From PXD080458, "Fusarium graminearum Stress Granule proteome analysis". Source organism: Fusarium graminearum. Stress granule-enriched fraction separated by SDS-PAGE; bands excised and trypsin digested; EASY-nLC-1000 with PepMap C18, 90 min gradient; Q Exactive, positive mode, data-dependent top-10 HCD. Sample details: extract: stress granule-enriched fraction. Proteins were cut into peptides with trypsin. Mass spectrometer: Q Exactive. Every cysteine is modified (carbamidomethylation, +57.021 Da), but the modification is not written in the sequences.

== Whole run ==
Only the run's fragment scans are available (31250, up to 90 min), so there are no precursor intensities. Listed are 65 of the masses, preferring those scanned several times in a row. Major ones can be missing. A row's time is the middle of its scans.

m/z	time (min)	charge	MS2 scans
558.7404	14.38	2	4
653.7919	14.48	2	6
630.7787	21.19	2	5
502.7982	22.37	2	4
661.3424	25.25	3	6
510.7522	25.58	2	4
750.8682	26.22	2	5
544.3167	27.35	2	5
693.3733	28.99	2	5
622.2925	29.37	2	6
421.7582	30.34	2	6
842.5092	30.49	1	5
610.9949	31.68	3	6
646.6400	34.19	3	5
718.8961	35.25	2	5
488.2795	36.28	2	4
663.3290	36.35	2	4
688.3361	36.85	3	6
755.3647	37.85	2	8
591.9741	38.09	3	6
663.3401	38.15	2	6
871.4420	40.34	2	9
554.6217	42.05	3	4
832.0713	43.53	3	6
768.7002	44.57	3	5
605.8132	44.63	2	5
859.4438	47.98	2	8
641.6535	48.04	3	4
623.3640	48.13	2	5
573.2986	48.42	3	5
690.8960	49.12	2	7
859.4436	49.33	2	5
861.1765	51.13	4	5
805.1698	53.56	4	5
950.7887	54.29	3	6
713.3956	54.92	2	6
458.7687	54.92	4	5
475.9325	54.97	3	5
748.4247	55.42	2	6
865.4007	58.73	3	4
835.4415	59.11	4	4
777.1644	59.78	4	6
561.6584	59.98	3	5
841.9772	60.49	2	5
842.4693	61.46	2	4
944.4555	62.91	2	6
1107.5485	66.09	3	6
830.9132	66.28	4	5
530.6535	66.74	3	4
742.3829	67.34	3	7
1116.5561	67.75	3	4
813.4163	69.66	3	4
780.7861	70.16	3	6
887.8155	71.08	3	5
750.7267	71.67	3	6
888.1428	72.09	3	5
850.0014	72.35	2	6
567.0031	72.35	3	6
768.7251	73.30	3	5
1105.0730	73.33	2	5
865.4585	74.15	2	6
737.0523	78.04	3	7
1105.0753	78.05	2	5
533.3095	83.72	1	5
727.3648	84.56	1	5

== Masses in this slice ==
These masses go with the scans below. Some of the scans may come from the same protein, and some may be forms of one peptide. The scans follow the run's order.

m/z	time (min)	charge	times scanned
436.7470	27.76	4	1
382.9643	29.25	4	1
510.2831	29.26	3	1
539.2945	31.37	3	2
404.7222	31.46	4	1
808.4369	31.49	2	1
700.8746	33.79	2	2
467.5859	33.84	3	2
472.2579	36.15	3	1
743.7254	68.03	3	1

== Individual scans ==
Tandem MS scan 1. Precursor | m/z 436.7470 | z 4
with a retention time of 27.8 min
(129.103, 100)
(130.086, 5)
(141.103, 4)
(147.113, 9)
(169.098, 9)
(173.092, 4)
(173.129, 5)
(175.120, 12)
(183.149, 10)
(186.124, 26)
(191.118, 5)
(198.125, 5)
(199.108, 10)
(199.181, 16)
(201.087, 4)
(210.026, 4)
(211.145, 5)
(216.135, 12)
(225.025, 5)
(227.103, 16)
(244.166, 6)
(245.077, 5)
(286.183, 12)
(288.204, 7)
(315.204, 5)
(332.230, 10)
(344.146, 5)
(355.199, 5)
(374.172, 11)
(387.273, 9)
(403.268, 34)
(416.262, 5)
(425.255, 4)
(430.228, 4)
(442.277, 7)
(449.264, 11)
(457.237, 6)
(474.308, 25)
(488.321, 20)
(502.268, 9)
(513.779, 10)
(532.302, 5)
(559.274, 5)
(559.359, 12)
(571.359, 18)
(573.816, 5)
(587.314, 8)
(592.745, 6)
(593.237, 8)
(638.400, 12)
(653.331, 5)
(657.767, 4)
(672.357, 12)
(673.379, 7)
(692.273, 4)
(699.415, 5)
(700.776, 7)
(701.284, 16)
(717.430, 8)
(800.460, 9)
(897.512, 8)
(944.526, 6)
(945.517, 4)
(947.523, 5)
Identified fragments: y1-18 at 129.103, y1-17 at 130.086, y1 at 147.113, b2-18 at 198.125, b2-17 at 199.108, b2 at 216.135, y6(2+) at 286.183, b3 at 315.204, y3 at 332.230, int(VDE) at 344.146, int(KPE) at 355.199, int(PEF) at 374.172, y4 at 403.268, int(PAAGK) at 425.255, b4 at 430.228, y5 at 474.308, int(KPEF) at 502.268, b9(2+) at 513.779, b5 at 559.274, y6 at 571.359, b10(2+) at 587.314, b6 at 672.357, b7 at 800.460, b8 at 897.512, y9 at 944.526
Leading candidate: SKVDELKPEFPAAGKK
Conf.: confident, 99%
Competing matches: n/a
Another precursor seems to contribute: GKPLPTGTATVIR (3+, m/z 437.60): y1 at 175.120, b2 at 186.124, y2 at 288.204, y3 at 387.273, y4 at 488.321, y5 at 559.359, y7 at 717.430

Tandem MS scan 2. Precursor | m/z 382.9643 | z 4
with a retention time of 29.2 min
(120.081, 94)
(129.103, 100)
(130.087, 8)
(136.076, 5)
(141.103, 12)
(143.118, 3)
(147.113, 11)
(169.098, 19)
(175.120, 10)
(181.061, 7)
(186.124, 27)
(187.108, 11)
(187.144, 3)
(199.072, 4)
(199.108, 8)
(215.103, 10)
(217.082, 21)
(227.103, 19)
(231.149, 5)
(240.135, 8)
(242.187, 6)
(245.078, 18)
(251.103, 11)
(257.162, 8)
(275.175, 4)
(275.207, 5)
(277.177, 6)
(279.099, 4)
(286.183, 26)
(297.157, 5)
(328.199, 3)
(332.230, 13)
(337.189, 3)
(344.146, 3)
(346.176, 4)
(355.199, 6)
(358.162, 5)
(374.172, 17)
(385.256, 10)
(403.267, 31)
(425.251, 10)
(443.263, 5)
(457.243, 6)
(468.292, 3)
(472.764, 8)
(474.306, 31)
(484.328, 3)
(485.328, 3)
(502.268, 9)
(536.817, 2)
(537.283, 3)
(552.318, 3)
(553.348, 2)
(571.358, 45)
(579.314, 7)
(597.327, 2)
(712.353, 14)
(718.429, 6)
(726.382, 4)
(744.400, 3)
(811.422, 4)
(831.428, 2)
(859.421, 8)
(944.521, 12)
Compared with scan 1, this peptide measures about 215.13 Da lighter. The peaks in common include that scan's y1, y3, y4, y5, y6, y6(2+) and y9. Moved by the same mass: scan 1's b4 to 215.103 (b2 here), b5 to 344.146 (b3 here).
Identified fragments: Imm-F at 120.081, y1-18 at 129.103, y1-17 at 130.087, int(PA-28) at 141.103, y1 at 147.113, int(PA) at 169.098, int(GK) at 186.124, a2 at 187.108, int(PE-28) at 199.108, b2 at 215.103, int(DE-28) at 217.082, int(PE) at 227.103, int(PAA) at 240.135, int(LK) at 242.187, int(DE) at 245.078, int(AGK) at 257.162, y2 at 275.207, y6(2+) at 286.183, int(PAAG) at 297.157, int(AAGK) at 328.199, y3 at 332.230, int(KPE-18) at 337.189, b3 at 344.146, int(KPE) at 355.199, int(DEL) at 358.162, int(PEF) at 374.172, y4-18 at 385.256, y4 at 403.267, int(PAAGK) at 425.251, y9(2+) at 472.764, y5 at 474.306, int(KPEF) at 502.268, y10(2+) at 536.817, y6 at 571.358, y7 at 718.429, b7 at 811.422, y9 at 944.521
Leading candidate: VDELKPEFPAAGKK
Conf.: confident, 99%
Competing matches: n/a

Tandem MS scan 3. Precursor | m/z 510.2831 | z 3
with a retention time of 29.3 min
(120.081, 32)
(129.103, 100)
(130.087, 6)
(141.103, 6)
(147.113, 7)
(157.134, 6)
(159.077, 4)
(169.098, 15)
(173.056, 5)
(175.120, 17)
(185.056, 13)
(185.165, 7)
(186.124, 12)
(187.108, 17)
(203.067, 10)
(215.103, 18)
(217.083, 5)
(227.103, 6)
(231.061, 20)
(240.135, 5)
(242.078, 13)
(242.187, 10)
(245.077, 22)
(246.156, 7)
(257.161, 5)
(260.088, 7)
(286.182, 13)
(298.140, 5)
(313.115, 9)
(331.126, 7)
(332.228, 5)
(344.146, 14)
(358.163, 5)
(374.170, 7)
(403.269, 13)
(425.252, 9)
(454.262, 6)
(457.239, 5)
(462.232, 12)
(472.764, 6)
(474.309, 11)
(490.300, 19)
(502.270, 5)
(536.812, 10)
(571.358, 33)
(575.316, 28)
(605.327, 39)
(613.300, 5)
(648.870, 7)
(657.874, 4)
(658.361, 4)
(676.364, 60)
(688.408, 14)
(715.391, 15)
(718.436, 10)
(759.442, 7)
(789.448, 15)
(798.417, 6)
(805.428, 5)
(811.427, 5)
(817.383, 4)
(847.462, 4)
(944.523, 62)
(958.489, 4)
Same neutral mass as scan 2, at another charge and at about the same time. Shared peaks include scan 2's y3, y4, y5, y6, y6(2+), y9, y9(2+) and y10(2+).
Identified fragments: Imm-F at 120.081, y1-18 at 129.103, y1-17 at 130.087, y1 at 147.113, a2 at 187.108, b2 at 215.103, int(PAA) at 240.135, int(AGK) at 257.161, y6(2+) at 286.182, y3 at 332.228, b3 at 344.146, int(DEL) at 358.163, int(PEF) at 374.170, y4 at 403.269, int(PAAGK) at 425.252, y9(2+) at 472.764, y5 at 474.309, int(KPEF) at 502.270, y10(2+) at 536.812, y6 at 571.358, int(PEFPAA) at 613.300, y12-18(2+) at 648.870, y12(2+) at 657.874, y13(2+) at 715.391, b7 at 811.427, y8 at 847.462, y9 at 944.523, b8 at 958.489
Leading candidate: VDELKPEFPAAGKK
Conf.: confident, 99%
Competing matches: n/a
Another precursor seems to contribute: DGSAILSEAR (2+, m/z 509.76): b2 at 173.056, y1 at 175.120, y2 at 246.156, b3 at 260.088, b4 at 331.126, y4 at 462.232, y5 at 575.316, y7 at 759.442

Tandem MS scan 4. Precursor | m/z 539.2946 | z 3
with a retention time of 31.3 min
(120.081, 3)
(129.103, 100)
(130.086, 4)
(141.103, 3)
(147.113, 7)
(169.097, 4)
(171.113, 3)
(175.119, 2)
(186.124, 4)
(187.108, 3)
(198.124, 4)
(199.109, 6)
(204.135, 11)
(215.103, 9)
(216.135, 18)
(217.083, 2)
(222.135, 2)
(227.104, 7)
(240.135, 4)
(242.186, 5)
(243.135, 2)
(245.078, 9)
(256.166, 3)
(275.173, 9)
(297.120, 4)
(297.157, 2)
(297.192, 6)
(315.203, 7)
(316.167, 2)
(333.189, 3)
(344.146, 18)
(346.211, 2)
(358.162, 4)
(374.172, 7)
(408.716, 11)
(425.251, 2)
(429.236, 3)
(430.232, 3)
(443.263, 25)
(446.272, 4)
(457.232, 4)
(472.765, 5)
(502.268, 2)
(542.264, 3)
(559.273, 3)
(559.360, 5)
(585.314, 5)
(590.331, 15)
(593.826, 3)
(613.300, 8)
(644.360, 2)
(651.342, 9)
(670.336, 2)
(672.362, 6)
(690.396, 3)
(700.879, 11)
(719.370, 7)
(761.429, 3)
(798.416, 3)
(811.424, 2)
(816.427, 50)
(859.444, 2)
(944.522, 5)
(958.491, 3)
Against scan 1, the neutral mass is about 128.10 Da lighter. The peaks in common include scan 1's b2, b3, b4, b5, b6 and y1. Shifted by that mass, divided by the ion's charge: scan 1's y3 to 204.135 (y2 here), y4 to 275.173 (y3 here), y5 to 346.211 (y4 here), y6 to 443.263 (y5 here), y6(2+) to 222.135 (y5(2+) here).
Identified fragments: Imm-F at 120.081, y1-18 at 129.103, y1-17 at 130.086, int(PA-28) at 141.103, y1 at 147.113, int(PA) at 169.097, y2-18 at 186.124, y2-17 at 187.108, b2-18 at 198.124, b2-17 at 199.109, y2 at 204.135, int(VD) at 215.103, b2 at 216.135, int(DE-28) at 217.083, y5(2+) at 222.135, int(PE) at 227.104, int(PAA) at 240.135, int(LK) at 242.186, int(EL) at 243.135, int(DE) at 245.078, y3 at 275.173, int(PAAG) at 297.157, b3-18 at 297.192, b3 at 315.203, int(FPA) at 316.167, int(VDE) at 344.146, y4 at 346.211, int(DEL) at 358.162, int(PEF) at 374.172, y8(2+) at 408.716, b4 at 430.232, y5 at 443.263, int(VDEL) at 457.232, y9(2+) at 472.765, int(KPEF) at 502.268, int(PEFPA) at 542.264, b5 at 559.273, y11-17(2+) at 585.314, y6 at 590.331, y11(2+) at 593.826, int(PEFPAA) at 613.300, a6 at 644.360, y12(2+) at 651.342, b6 at 672.362, y13(2+) at 700.879, y7 at 719.370, y8-18 at 798.416, y8 at 816.427, y9 at 944.522
Leading candidate: SKVDELKPEFPAAGK
Conf.: confident, 99%
Competing matches: n/a

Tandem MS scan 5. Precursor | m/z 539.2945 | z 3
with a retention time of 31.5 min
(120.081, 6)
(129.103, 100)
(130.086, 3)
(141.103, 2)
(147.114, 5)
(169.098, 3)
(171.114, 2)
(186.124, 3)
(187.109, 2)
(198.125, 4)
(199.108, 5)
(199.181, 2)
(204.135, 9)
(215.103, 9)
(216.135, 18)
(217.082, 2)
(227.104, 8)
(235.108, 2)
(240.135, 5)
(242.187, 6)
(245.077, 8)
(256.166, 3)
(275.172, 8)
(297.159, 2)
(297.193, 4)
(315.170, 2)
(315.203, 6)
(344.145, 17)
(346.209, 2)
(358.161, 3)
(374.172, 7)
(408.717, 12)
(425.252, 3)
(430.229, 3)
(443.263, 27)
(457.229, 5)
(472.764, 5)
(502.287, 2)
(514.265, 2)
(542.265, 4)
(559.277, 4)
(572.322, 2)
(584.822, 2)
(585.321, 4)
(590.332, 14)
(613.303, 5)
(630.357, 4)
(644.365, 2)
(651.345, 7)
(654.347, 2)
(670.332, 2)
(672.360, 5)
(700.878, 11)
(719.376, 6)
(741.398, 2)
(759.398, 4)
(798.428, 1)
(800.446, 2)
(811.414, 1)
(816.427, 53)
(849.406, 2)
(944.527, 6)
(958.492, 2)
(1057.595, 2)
The same precursor as scan 4 and at about the same time. The peaks in common include scan 4's y6, y7, y8, y8(2+), y9, y9(2+), y12(2+) and y13(2+).
Identified fragments: Imm-F at 120.081, y1-18 at 129.103, y1-17 at 130.086, int(PA-28) at 141.103, y1 at 147.114, int(PA) at 169.098, y2-18 at 186.124, y2-17 at 187.109, b2-18 at 198.125, b2-17 at 199.108, y2 at 204.135, int(VD) at 215.103, b2 at 216.135, int(DE-28) at 217.082, int(PE) at 227.104, int(PAA) at 240.135, int(LK) at 242.187, int(DE) at 245.077, y3 at 275.172, int(PAAG) at 297.159, b3-18 at 297.193, b3 at 315.203, int(VDE) at 344.145, y4 at 346.209, int(DEL) at 358.161, int(PEF) at 374.172, y8(2+) at 408.717, b4 at 430.229, y5 at 443.263, int(VDEL) at 457.229, y9(2+) at 472.764, int(PEFPA) at 542.265, b5 at 559.277, y11-18(2+) at 584.822, y11-17(2+) at 585.321, y6 at 590.332, int(PEFPAA) at 613.303, a6 at 644.365, y12(2+) at 651.345, b6-18 at 654.347, b6 at 672.360, y13(2+) at 700.878, y7 at 719.376, y8-18 at 798.428, b7 at 800.446, y8 at 816.427, y9 at 944.527, y10 at 1057.595
Leading candidate: SKVDELKPEFPAAGK
Conf.: confident, 99%
Competing matches: n/a

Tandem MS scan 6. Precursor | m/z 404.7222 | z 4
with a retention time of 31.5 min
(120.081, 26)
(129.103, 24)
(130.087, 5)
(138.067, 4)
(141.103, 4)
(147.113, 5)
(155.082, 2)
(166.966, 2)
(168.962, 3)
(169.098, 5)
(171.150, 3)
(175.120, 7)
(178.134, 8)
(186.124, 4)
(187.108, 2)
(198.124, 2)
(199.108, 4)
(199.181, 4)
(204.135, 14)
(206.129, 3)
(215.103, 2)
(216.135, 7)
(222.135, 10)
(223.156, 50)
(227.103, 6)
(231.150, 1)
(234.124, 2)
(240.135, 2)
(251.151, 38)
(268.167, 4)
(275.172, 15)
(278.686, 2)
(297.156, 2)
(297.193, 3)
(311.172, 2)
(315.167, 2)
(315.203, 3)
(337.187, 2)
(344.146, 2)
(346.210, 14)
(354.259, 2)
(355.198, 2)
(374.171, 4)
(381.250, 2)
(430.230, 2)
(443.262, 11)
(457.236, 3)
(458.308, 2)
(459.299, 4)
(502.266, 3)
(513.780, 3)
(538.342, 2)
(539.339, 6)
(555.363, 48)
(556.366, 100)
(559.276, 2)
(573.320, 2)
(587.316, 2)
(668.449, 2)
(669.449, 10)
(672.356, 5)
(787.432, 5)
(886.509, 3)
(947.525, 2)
The same neutral mass as scan 5, in a different charge state and at about the same time. The peaks in common include that scan's b4, b5, b6, y1, y2, y3, y4 and y5.
Identified fragments: Imm-F at 120.081, y1-18 at 129.103, y1-17 at 130.087, y1 at 147.113, y2-18 at 186.124, y2-17 at 187.108, b2-18 at 198.124, b2-17 at 199.108, y2 at 204.135, b2 at 216.135, y5(2+) at 222.135, int(PAA) at 240.135, y3 at 275.172, int(PAAG) at 297.156, b3-18 at 297.193, b3 at 315.203, int(KPE-18) at 337.187, int(VDE) at 344.146, y4 at 346.210, int(KPE) at 355.198, int(PEF) at 374.171, b4 at 430.230, y5 at 443.262, int(KPEF) at 502.266, b9(2+) at 513.780, b5 at 559.276, b10(2+) at 587.316, b6 at 672.356
Leading candidate: SKVDELKPEFPAAGK
Conf.: confident, 99%
Competing matches: n/a

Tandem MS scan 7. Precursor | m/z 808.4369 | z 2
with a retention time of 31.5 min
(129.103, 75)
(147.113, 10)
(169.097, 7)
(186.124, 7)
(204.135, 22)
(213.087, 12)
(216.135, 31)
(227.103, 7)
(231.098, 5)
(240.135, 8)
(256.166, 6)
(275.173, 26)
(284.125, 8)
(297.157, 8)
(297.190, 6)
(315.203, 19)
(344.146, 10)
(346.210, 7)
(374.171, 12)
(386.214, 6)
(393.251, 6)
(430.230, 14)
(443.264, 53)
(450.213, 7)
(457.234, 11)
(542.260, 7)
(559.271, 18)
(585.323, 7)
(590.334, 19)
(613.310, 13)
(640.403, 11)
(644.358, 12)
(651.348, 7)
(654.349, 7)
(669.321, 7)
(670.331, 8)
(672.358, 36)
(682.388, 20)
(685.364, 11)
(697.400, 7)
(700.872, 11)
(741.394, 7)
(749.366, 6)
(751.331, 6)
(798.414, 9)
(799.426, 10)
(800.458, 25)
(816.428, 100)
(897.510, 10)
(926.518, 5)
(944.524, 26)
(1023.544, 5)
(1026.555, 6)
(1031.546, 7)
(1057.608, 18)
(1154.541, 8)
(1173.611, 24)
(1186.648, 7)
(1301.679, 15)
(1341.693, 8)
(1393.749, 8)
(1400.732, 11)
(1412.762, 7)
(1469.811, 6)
Same neutral mass as scan 6, in a different charge state and at about the same time. Shared peaks include scan 6's b4, b5, b6, y1, y2, y3, y4 and y5.
Identified fragments: y1-18 at 129.103, y1 at 147.113, int(PA) at 169.097, y2-18 at 186.124, y2 at 204.135, b2 at 216.135, int(PE) at 227.103, int(PAA) at 240.135, y3 at 275.173, int(PAAG) at 297.157, b3-18 at 297.190, b3 at 315.203, int(VDE) at 344.146, y4 at 346.210, int(PEF) at 374.171, b4 at 430.230, y5 at 443.264, int(VDEL) at 457.234, int(PEFPA) at 542.260, b5 at 559.271, y11-17(2+) at 585.323, y6 at 590.334, y12(2+) at 651.348, b6-18 at 654.349, b6 at 672.358, y13(2+) at 700.872, y8-18 at 798.414, prec-18(2+) at 799.426, b7 at 800.458, y8 at 816.428, b8 at 897.510, y9-18 at 926.518, y9 at 944.524, b9 at 1026.555, y10 at 1057.608, b10 at 1173.611, y11 at 1186.648, y12 at 1301.679, b12 at 1341.693, y13 at 1400.732, b13 at 1412.762
Leading candidate: SKVDELKPEFPAAGK
Conf.: confident, 99%
Competing matches: n/a

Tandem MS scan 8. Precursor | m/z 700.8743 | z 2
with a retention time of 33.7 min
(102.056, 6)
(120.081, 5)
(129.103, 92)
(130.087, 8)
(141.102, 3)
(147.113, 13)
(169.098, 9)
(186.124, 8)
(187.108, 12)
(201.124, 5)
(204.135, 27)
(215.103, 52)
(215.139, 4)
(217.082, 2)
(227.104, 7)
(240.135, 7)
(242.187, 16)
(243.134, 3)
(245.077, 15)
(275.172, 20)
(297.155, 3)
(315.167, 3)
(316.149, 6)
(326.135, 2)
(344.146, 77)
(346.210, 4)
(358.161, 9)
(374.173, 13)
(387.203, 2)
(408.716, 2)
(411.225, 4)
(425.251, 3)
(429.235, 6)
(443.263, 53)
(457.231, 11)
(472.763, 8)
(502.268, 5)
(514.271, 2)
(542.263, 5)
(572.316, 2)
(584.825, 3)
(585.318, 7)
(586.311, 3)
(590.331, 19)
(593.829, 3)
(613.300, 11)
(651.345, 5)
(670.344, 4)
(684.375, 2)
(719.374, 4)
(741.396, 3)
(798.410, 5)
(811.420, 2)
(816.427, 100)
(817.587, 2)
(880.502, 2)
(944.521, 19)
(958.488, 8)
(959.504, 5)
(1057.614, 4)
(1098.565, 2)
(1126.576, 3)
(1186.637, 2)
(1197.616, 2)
Compared with scan 3, the neutral mass is about 128.09 Da lighter. Shared peaks include that scan's b2, b3, b7, b8 and y1. Shifted by that mass: scan 3's y3 to 204.135 (y2 here), y4 to 275.172 (y3 here), y5 to 346.210 (y4 here), y6 to 443.263 (y5 here), y8 to 719.374 (y7 here).
Identified fragments: Imm-E at 102.056, Imm-F at 120.081, y1-18 at 129.103, y1-17 at 130.087, int(PA-28) at 141.102, y1 at 147.113, int(PA) at 169.098, y2-18 at 186.124, a2 at 187.108, y2 at 204.135, b2 at 215.103, int(EL-28) at 215.139, int(DE-28) at 217.082, int(PE) at 227.104, int(PAA) at 240.135, int(LK) at 242.187, int(EL) at 243.134, int(DE) at 245.077, y3 at 275.172, int(PAAG) at 297.155, a3 at 316.149, b3-18 at 326.135, b3 at 344.146, y4 at 346.210, int(DEL) at 358.161, int(PEF) at 374.173, int(FPAA) at 387.203, y8(2+) at 408.716, a4 at 429.235, y5 at 443.263, b4 at 457.231, y9(2+) at 472.763, int(KPEF) at 502.268, int(PEFPA) at 542.263, y11-18(2+) at 584.825, y6 at 590.331, y11(2+) at 593.829, int(PEFPAA) at 613.300, y12(2+) at 651.345, y7 at 719.374, y8-18 at 798.410, b7 at 811.420, y8 at 816.427, y9 at 944.521, b8 at 958.488, y10 at 1057.614, b10 at 1126.576, b11 at 1197.616
Leading candidate: VDELKPEFPAAGK
Conf.: confident, 99%
Competing matches: n/a

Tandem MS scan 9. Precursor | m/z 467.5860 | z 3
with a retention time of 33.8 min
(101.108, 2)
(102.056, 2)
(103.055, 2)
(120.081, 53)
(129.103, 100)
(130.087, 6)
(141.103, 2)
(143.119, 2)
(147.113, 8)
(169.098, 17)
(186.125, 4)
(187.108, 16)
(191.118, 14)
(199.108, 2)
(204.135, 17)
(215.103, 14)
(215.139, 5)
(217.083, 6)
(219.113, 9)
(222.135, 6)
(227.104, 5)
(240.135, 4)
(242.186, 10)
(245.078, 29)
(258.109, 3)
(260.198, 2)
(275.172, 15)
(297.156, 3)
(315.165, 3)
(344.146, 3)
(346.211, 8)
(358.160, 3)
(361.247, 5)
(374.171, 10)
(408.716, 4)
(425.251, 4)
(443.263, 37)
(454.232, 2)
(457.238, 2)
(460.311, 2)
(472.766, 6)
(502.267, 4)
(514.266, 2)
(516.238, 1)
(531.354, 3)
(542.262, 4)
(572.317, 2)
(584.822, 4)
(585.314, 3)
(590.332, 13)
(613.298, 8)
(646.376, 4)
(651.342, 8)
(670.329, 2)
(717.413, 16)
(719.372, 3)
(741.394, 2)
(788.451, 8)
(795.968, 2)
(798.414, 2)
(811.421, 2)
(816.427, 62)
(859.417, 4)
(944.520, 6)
Same neutral mass as scan 8, in a different charge state and at about the same time. Recurring here: that scan's y5, y6, y7, y8, y8(2+), y9, y9(2+) and y12(2+).
Identified fragments: Imm-K at 101.108, Imm-E at 102.056, Imm-F at 120.081, y1-18 at 129.103, y1-17 at 130.087, int(PA-28) at 141.103, y1 at 147.113, int(PA) at 169.098, y2-18 at 186.125, a2 at 187.108, int(PE-28) at 199.108, y2 at 204.135, b2 at 215.103, int(DE-28) at 217.083, y5(2+) at 222.135, int(PE) at 227.104, int(PAA) at 240.135, int(LK) at 242.186, int(DE) at 245.078, y3 at 275.172, int(PAAG) at 297.156, b3 at 344.146, y4 at 346.211, int(DEL) at 358.160, int(PEF) at 374.171, y8(2+) at 408.716, y5 at 443.263, y9(2+) at 472.766, int(KPEF) at 502.267, int(PEFPA) at 542.262, y11-18(2+) at 584.822, y6 at 590.332, int(PEFPAA) at 613.298, y12(2+) at 651.342, y7 at 719.372, y8-18 at 798.414, b7 at 811.421, y8 at 816.427, y9 at 944.520
Leading candidate: VDELKPEFPAAGK
Conf.: confident, 99%
Competing matches: n/a
Another precursor seems to contribute: FAADAVTLK (2+, m/z 468.26): b2 at 219.113, y2 at 260.198, y3 at 361.247, y4 at 460.311, y5 at 531.354, y6 at 646.376, y7 at 717.413, y8 at 788.451

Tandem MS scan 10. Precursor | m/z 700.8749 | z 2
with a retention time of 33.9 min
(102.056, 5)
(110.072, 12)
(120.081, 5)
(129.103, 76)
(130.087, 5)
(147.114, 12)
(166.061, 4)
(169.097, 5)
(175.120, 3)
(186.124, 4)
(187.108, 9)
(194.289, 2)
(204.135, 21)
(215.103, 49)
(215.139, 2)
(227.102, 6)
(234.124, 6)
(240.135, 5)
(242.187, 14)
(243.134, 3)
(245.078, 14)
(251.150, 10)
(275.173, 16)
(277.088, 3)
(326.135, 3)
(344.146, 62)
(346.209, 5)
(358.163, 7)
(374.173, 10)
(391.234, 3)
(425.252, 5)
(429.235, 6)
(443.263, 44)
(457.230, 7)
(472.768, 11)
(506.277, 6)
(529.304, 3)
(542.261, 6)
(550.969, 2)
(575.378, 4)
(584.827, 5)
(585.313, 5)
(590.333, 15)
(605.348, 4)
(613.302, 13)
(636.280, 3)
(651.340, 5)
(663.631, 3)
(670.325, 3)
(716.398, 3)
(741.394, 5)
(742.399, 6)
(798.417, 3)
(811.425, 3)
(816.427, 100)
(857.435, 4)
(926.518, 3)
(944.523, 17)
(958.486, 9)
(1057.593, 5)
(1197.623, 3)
The same neutral mass as scan 9, in a different charge state and at about the same time. The peaks in common include scan 9's y3, y4, y5, y6, y8, y9, y9(2+) and y12(2+).
Identified fragments: Imm-E at 102.056, Imm-F at 120.081, y1-18 at 129.103, y1-17 at 130.087, y1 at 147.114, int(PA) at 169.097, y2-18 at 186.124, a2 at 187.108, y2 at 204.135, b2 at 215.103, int(EL-28) at 215.139, int(PE) at 227.102, int(PAA) at 240.135, int(LK) at 242.187, int(EL) at 243.134, int(DE) at 245.078, y3 at 275.173, b3-18 at 326.135, b3 at 344.146, y4 at 346.209, int(DEL) at 358.163, int(PEF) at 374.173, a4 at 429.235, y5 at 443.263, b4 at 457.230, y9(2+) at 472.768, y10(2+) at 529.304, int(PEFPA) at 542.261, y11-18(2+) at 584.827, y6 at 590.333, int(PEFPAA) at 613.302, y12(2+) at 651.340, y8-18 at 798.417, b7 at 811.425, y8 at 816.427, y9-18 at 926.518, y9 at 944.523, b8 at 958.486, y10 at 1057.593, b11 at 1197.623
Leading candidate: VDELKPEFPAAGK
Conf.: confident, 99%
Competing matches: n/a

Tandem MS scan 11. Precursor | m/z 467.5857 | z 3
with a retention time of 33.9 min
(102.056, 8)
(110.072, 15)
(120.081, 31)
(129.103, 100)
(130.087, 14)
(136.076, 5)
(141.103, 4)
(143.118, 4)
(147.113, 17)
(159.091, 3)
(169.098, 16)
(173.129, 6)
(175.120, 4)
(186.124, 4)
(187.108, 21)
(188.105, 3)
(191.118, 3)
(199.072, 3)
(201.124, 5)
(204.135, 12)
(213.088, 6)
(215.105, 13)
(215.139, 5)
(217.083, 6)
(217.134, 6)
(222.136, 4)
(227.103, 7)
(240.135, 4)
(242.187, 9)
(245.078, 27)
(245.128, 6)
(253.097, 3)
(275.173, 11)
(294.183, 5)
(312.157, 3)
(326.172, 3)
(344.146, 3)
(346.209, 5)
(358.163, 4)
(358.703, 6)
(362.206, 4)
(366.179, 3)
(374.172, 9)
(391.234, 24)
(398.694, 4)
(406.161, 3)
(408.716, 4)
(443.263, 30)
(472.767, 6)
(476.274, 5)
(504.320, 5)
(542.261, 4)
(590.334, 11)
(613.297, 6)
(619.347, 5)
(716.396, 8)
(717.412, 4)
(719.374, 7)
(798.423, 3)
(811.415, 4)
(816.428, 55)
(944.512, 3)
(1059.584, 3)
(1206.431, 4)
The same neutral mass as scan 10, at another charge and at about the same time. Recurring here: that scan's y2, y3, y4, y5, y6, y8, y9 and y9(2+).
Identified fragments: Imm-E at 102.056, Imm-F at 120.081, y1-18 at 129.103, y1-17 at 130.087, int(PA-28) at 141.103, y1 at 147.113, int(PA) at 169.098, y2-18 at 186.124, a2 at 187.108, y2 at 204.135, b2 at 215.105, int(DE-28) at 217.083, int(FP-28) at 217.134, y5(2+) at 222.136, int(PE) at 227.103, int(PAA) at 240.135, int(LK) at 242.187, int(DE) at 245.078, int(FP) at 245.128, y3 at 275.173, b3 at 344.146, y4 at 346.209, int(DEL) at 358.163, int(PEF) at 374.172, y8(2+) at 408.716, y5 at 443.263, y9(2+) at 472.767, int(PEFPA) at 542.261, y6 at 590.334, int(PEFPAA) at 613.297, y7 at 719.374, y8-18 at 798.423, b7 at 811.415, y8 at 816.428, y9 at 944.512
Leading candidate: VDELKPEFPAAGK
Conf.: confident, 99%
Competing matches: n/a

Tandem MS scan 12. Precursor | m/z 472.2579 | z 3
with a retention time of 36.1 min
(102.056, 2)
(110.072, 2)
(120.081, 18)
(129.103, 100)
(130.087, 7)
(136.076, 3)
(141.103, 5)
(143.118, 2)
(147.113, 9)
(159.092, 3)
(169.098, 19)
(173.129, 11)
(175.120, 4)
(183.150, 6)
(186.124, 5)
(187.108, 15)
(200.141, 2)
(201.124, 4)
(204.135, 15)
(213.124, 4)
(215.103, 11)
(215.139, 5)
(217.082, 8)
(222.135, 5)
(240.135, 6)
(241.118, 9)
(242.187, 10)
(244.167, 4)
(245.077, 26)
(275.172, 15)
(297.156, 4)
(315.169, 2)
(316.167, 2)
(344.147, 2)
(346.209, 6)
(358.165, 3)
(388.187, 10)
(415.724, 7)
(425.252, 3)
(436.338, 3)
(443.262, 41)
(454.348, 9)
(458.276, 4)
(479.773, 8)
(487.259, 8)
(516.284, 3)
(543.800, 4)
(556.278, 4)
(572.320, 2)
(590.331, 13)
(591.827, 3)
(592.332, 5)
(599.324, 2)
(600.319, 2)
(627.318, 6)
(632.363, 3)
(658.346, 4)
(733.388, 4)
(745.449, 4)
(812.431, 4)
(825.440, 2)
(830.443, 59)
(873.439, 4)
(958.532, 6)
Against scan 9, this peptide measures about 14.02 Da heavier. The peaks in common include that scan's b3, y1, y2, y3, y4, y5, y5(2+) and y6. Moved by the same mass, divided by the ion's charge: that scan's b7 to 825.440, y7 to 733.388, y8 to 830.443, y8(2+) to 415.724, y9 to 958.532.
Identified fragments: Imm-E at 102.056, Imm-F at 120.081, y1-18 at 129.103, y1-17 at 130.087, int(PA-28) at 141.103, y1 at 147.113, int(PA) at 169.098, y2-18 at 186.124, a2 at 187.108, y2 at 204.135, int(PE(+14.02)-28) at 213.124, b2 at 215.103, int(DE-28) at 217.082, y5(2+) at 222.135, int(PAA) at 240.135, int(PE(+14.02)) at 241.118, int(LK) at 242.187, int(DE) at 245.077, y3 at 275.172, int(PAAG) at 297.156, int(FPA) at 316.167, b3 at 344.147, y4 at 346.209, int(DEL) at 358.165, int(PE(+14.02)F) at 388.187, y8(2+) at 415.724, y5 at 443.262, y9(2+) at 479.773, int(KPE(+14.02)F) at 516.284, int(PE(+14.02)FPA) at 556.278, y6 at 590.331, y11-18(2+) at 591.827, int(PE(+14.02)FPAA) at 627.318, y12(2+) at 658.346, y7 at 733.388, y8-18 at 812.431, b7 at 825.440, y8 at 830.443, y9 at 958.532
Leading candidate: VDELKPE(+14.02)FPAAGK
Conf.: probable, 90%
Competing matches: n/a

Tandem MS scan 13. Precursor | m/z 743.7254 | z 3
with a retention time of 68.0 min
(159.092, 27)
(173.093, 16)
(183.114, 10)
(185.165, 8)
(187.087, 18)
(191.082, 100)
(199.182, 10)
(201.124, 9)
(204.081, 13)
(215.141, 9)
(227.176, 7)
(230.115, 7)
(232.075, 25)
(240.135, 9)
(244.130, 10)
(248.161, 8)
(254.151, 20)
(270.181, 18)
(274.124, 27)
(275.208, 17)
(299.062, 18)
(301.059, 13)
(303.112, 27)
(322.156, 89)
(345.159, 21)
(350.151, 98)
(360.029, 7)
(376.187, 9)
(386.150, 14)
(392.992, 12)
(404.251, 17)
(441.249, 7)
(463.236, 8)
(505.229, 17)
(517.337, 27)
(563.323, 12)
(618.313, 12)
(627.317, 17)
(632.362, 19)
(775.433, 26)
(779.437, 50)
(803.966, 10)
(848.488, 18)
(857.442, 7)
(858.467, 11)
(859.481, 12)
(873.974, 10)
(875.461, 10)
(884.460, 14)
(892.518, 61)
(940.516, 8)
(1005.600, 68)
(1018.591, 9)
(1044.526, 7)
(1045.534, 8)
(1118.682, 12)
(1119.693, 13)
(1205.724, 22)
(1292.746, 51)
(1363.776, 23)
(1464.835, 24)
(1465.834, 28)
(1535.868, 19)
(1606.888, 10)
Identified fragments: Imm-W at 159.092, int(AT) at 173.093, int(SI-18) at 183.114, int(II-28) at 199.182, int(SI) at 201.124, int(CA-28) at 204.081, int(II) at 227.176, int(CA) at 232.075, int(AAT) at 244.130, int(LC) at 274.124, y2 at 275.208, int(CAA) at 303.112, a2 at 322.156, int(LCA) at 345.159, b2 at 350.151, int(IFD) at 376.187, y3 at 404.251, b3 at 463.236, int(FDLE) at 505.229, y4 at 517.337, y5 at 632.362, y6 at 779.437, y15(2+) at 803.966, y16-17(2+) at 875.461, y7 at 892.518, y17(2+) at 940.516, y8 at 1005.600, y9 at 1118.682, y9 M+1 at 1119.693, y10 at 1205.724, y11 at 1292.746, y12 at 1363.776, y13 at 1464.835, y13 M+1 at 1465.834, y14 at 1535.868, y15 at 1606.888
Leading candidate: YWLCAATASSIIIFDLEKK
Conf.: confident, 99%
Competing matches: n/a

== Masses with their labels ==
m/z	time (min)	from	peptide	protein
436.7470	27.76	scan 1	SKVDELKPEFPAAGKK	Uncharacterized protein (A0A2H3H159)
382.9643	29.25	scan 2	VDELKPEFPAAGKK	Uncharacterized protein (A0A2H3H159)
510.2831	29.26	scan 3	VDELKPEFPAAGKK	Uncharacterized protein (A0A2H3H159)
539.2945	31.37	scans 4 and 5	SKVDELKPEFPAAGK	Uncharacterized protein (A0A2H3H159)
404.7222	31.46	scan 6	SKVDELKPEFPAAGK	Uncharacterized protein (A0A2H3H159)
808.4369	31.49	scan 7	SKVDELKPEFPAAGK	Uncharacterized protein (A0A2H3H159)
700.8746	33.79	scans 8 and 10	VDELKPEFPAAGK	Uncharacterized protein (A0A2H3H159)
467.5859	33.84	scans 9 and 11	VDELKPEFPAAGK	Uncharacterized protein (A0A2H3H159)
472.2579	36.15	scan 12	VDELKPE(+14.02)FPAAGK	Uncharacterized protein (A0A2H3H159)
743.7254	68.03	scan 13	YWLCAATASSIIIFDLEKK	Uncharacterized protein (A0A2H3H159)

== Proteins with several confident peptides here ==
- Scans 1, 2, 3, 4, 5, 6, 7, 8, 9, 10, 11, 12 and 13: 5 peptides of Uncharacterized protein (FUG_LOCUS179154, A0A2H3H159, Gibberella zeae). These scans cover residues 246-280 of its 316 residues.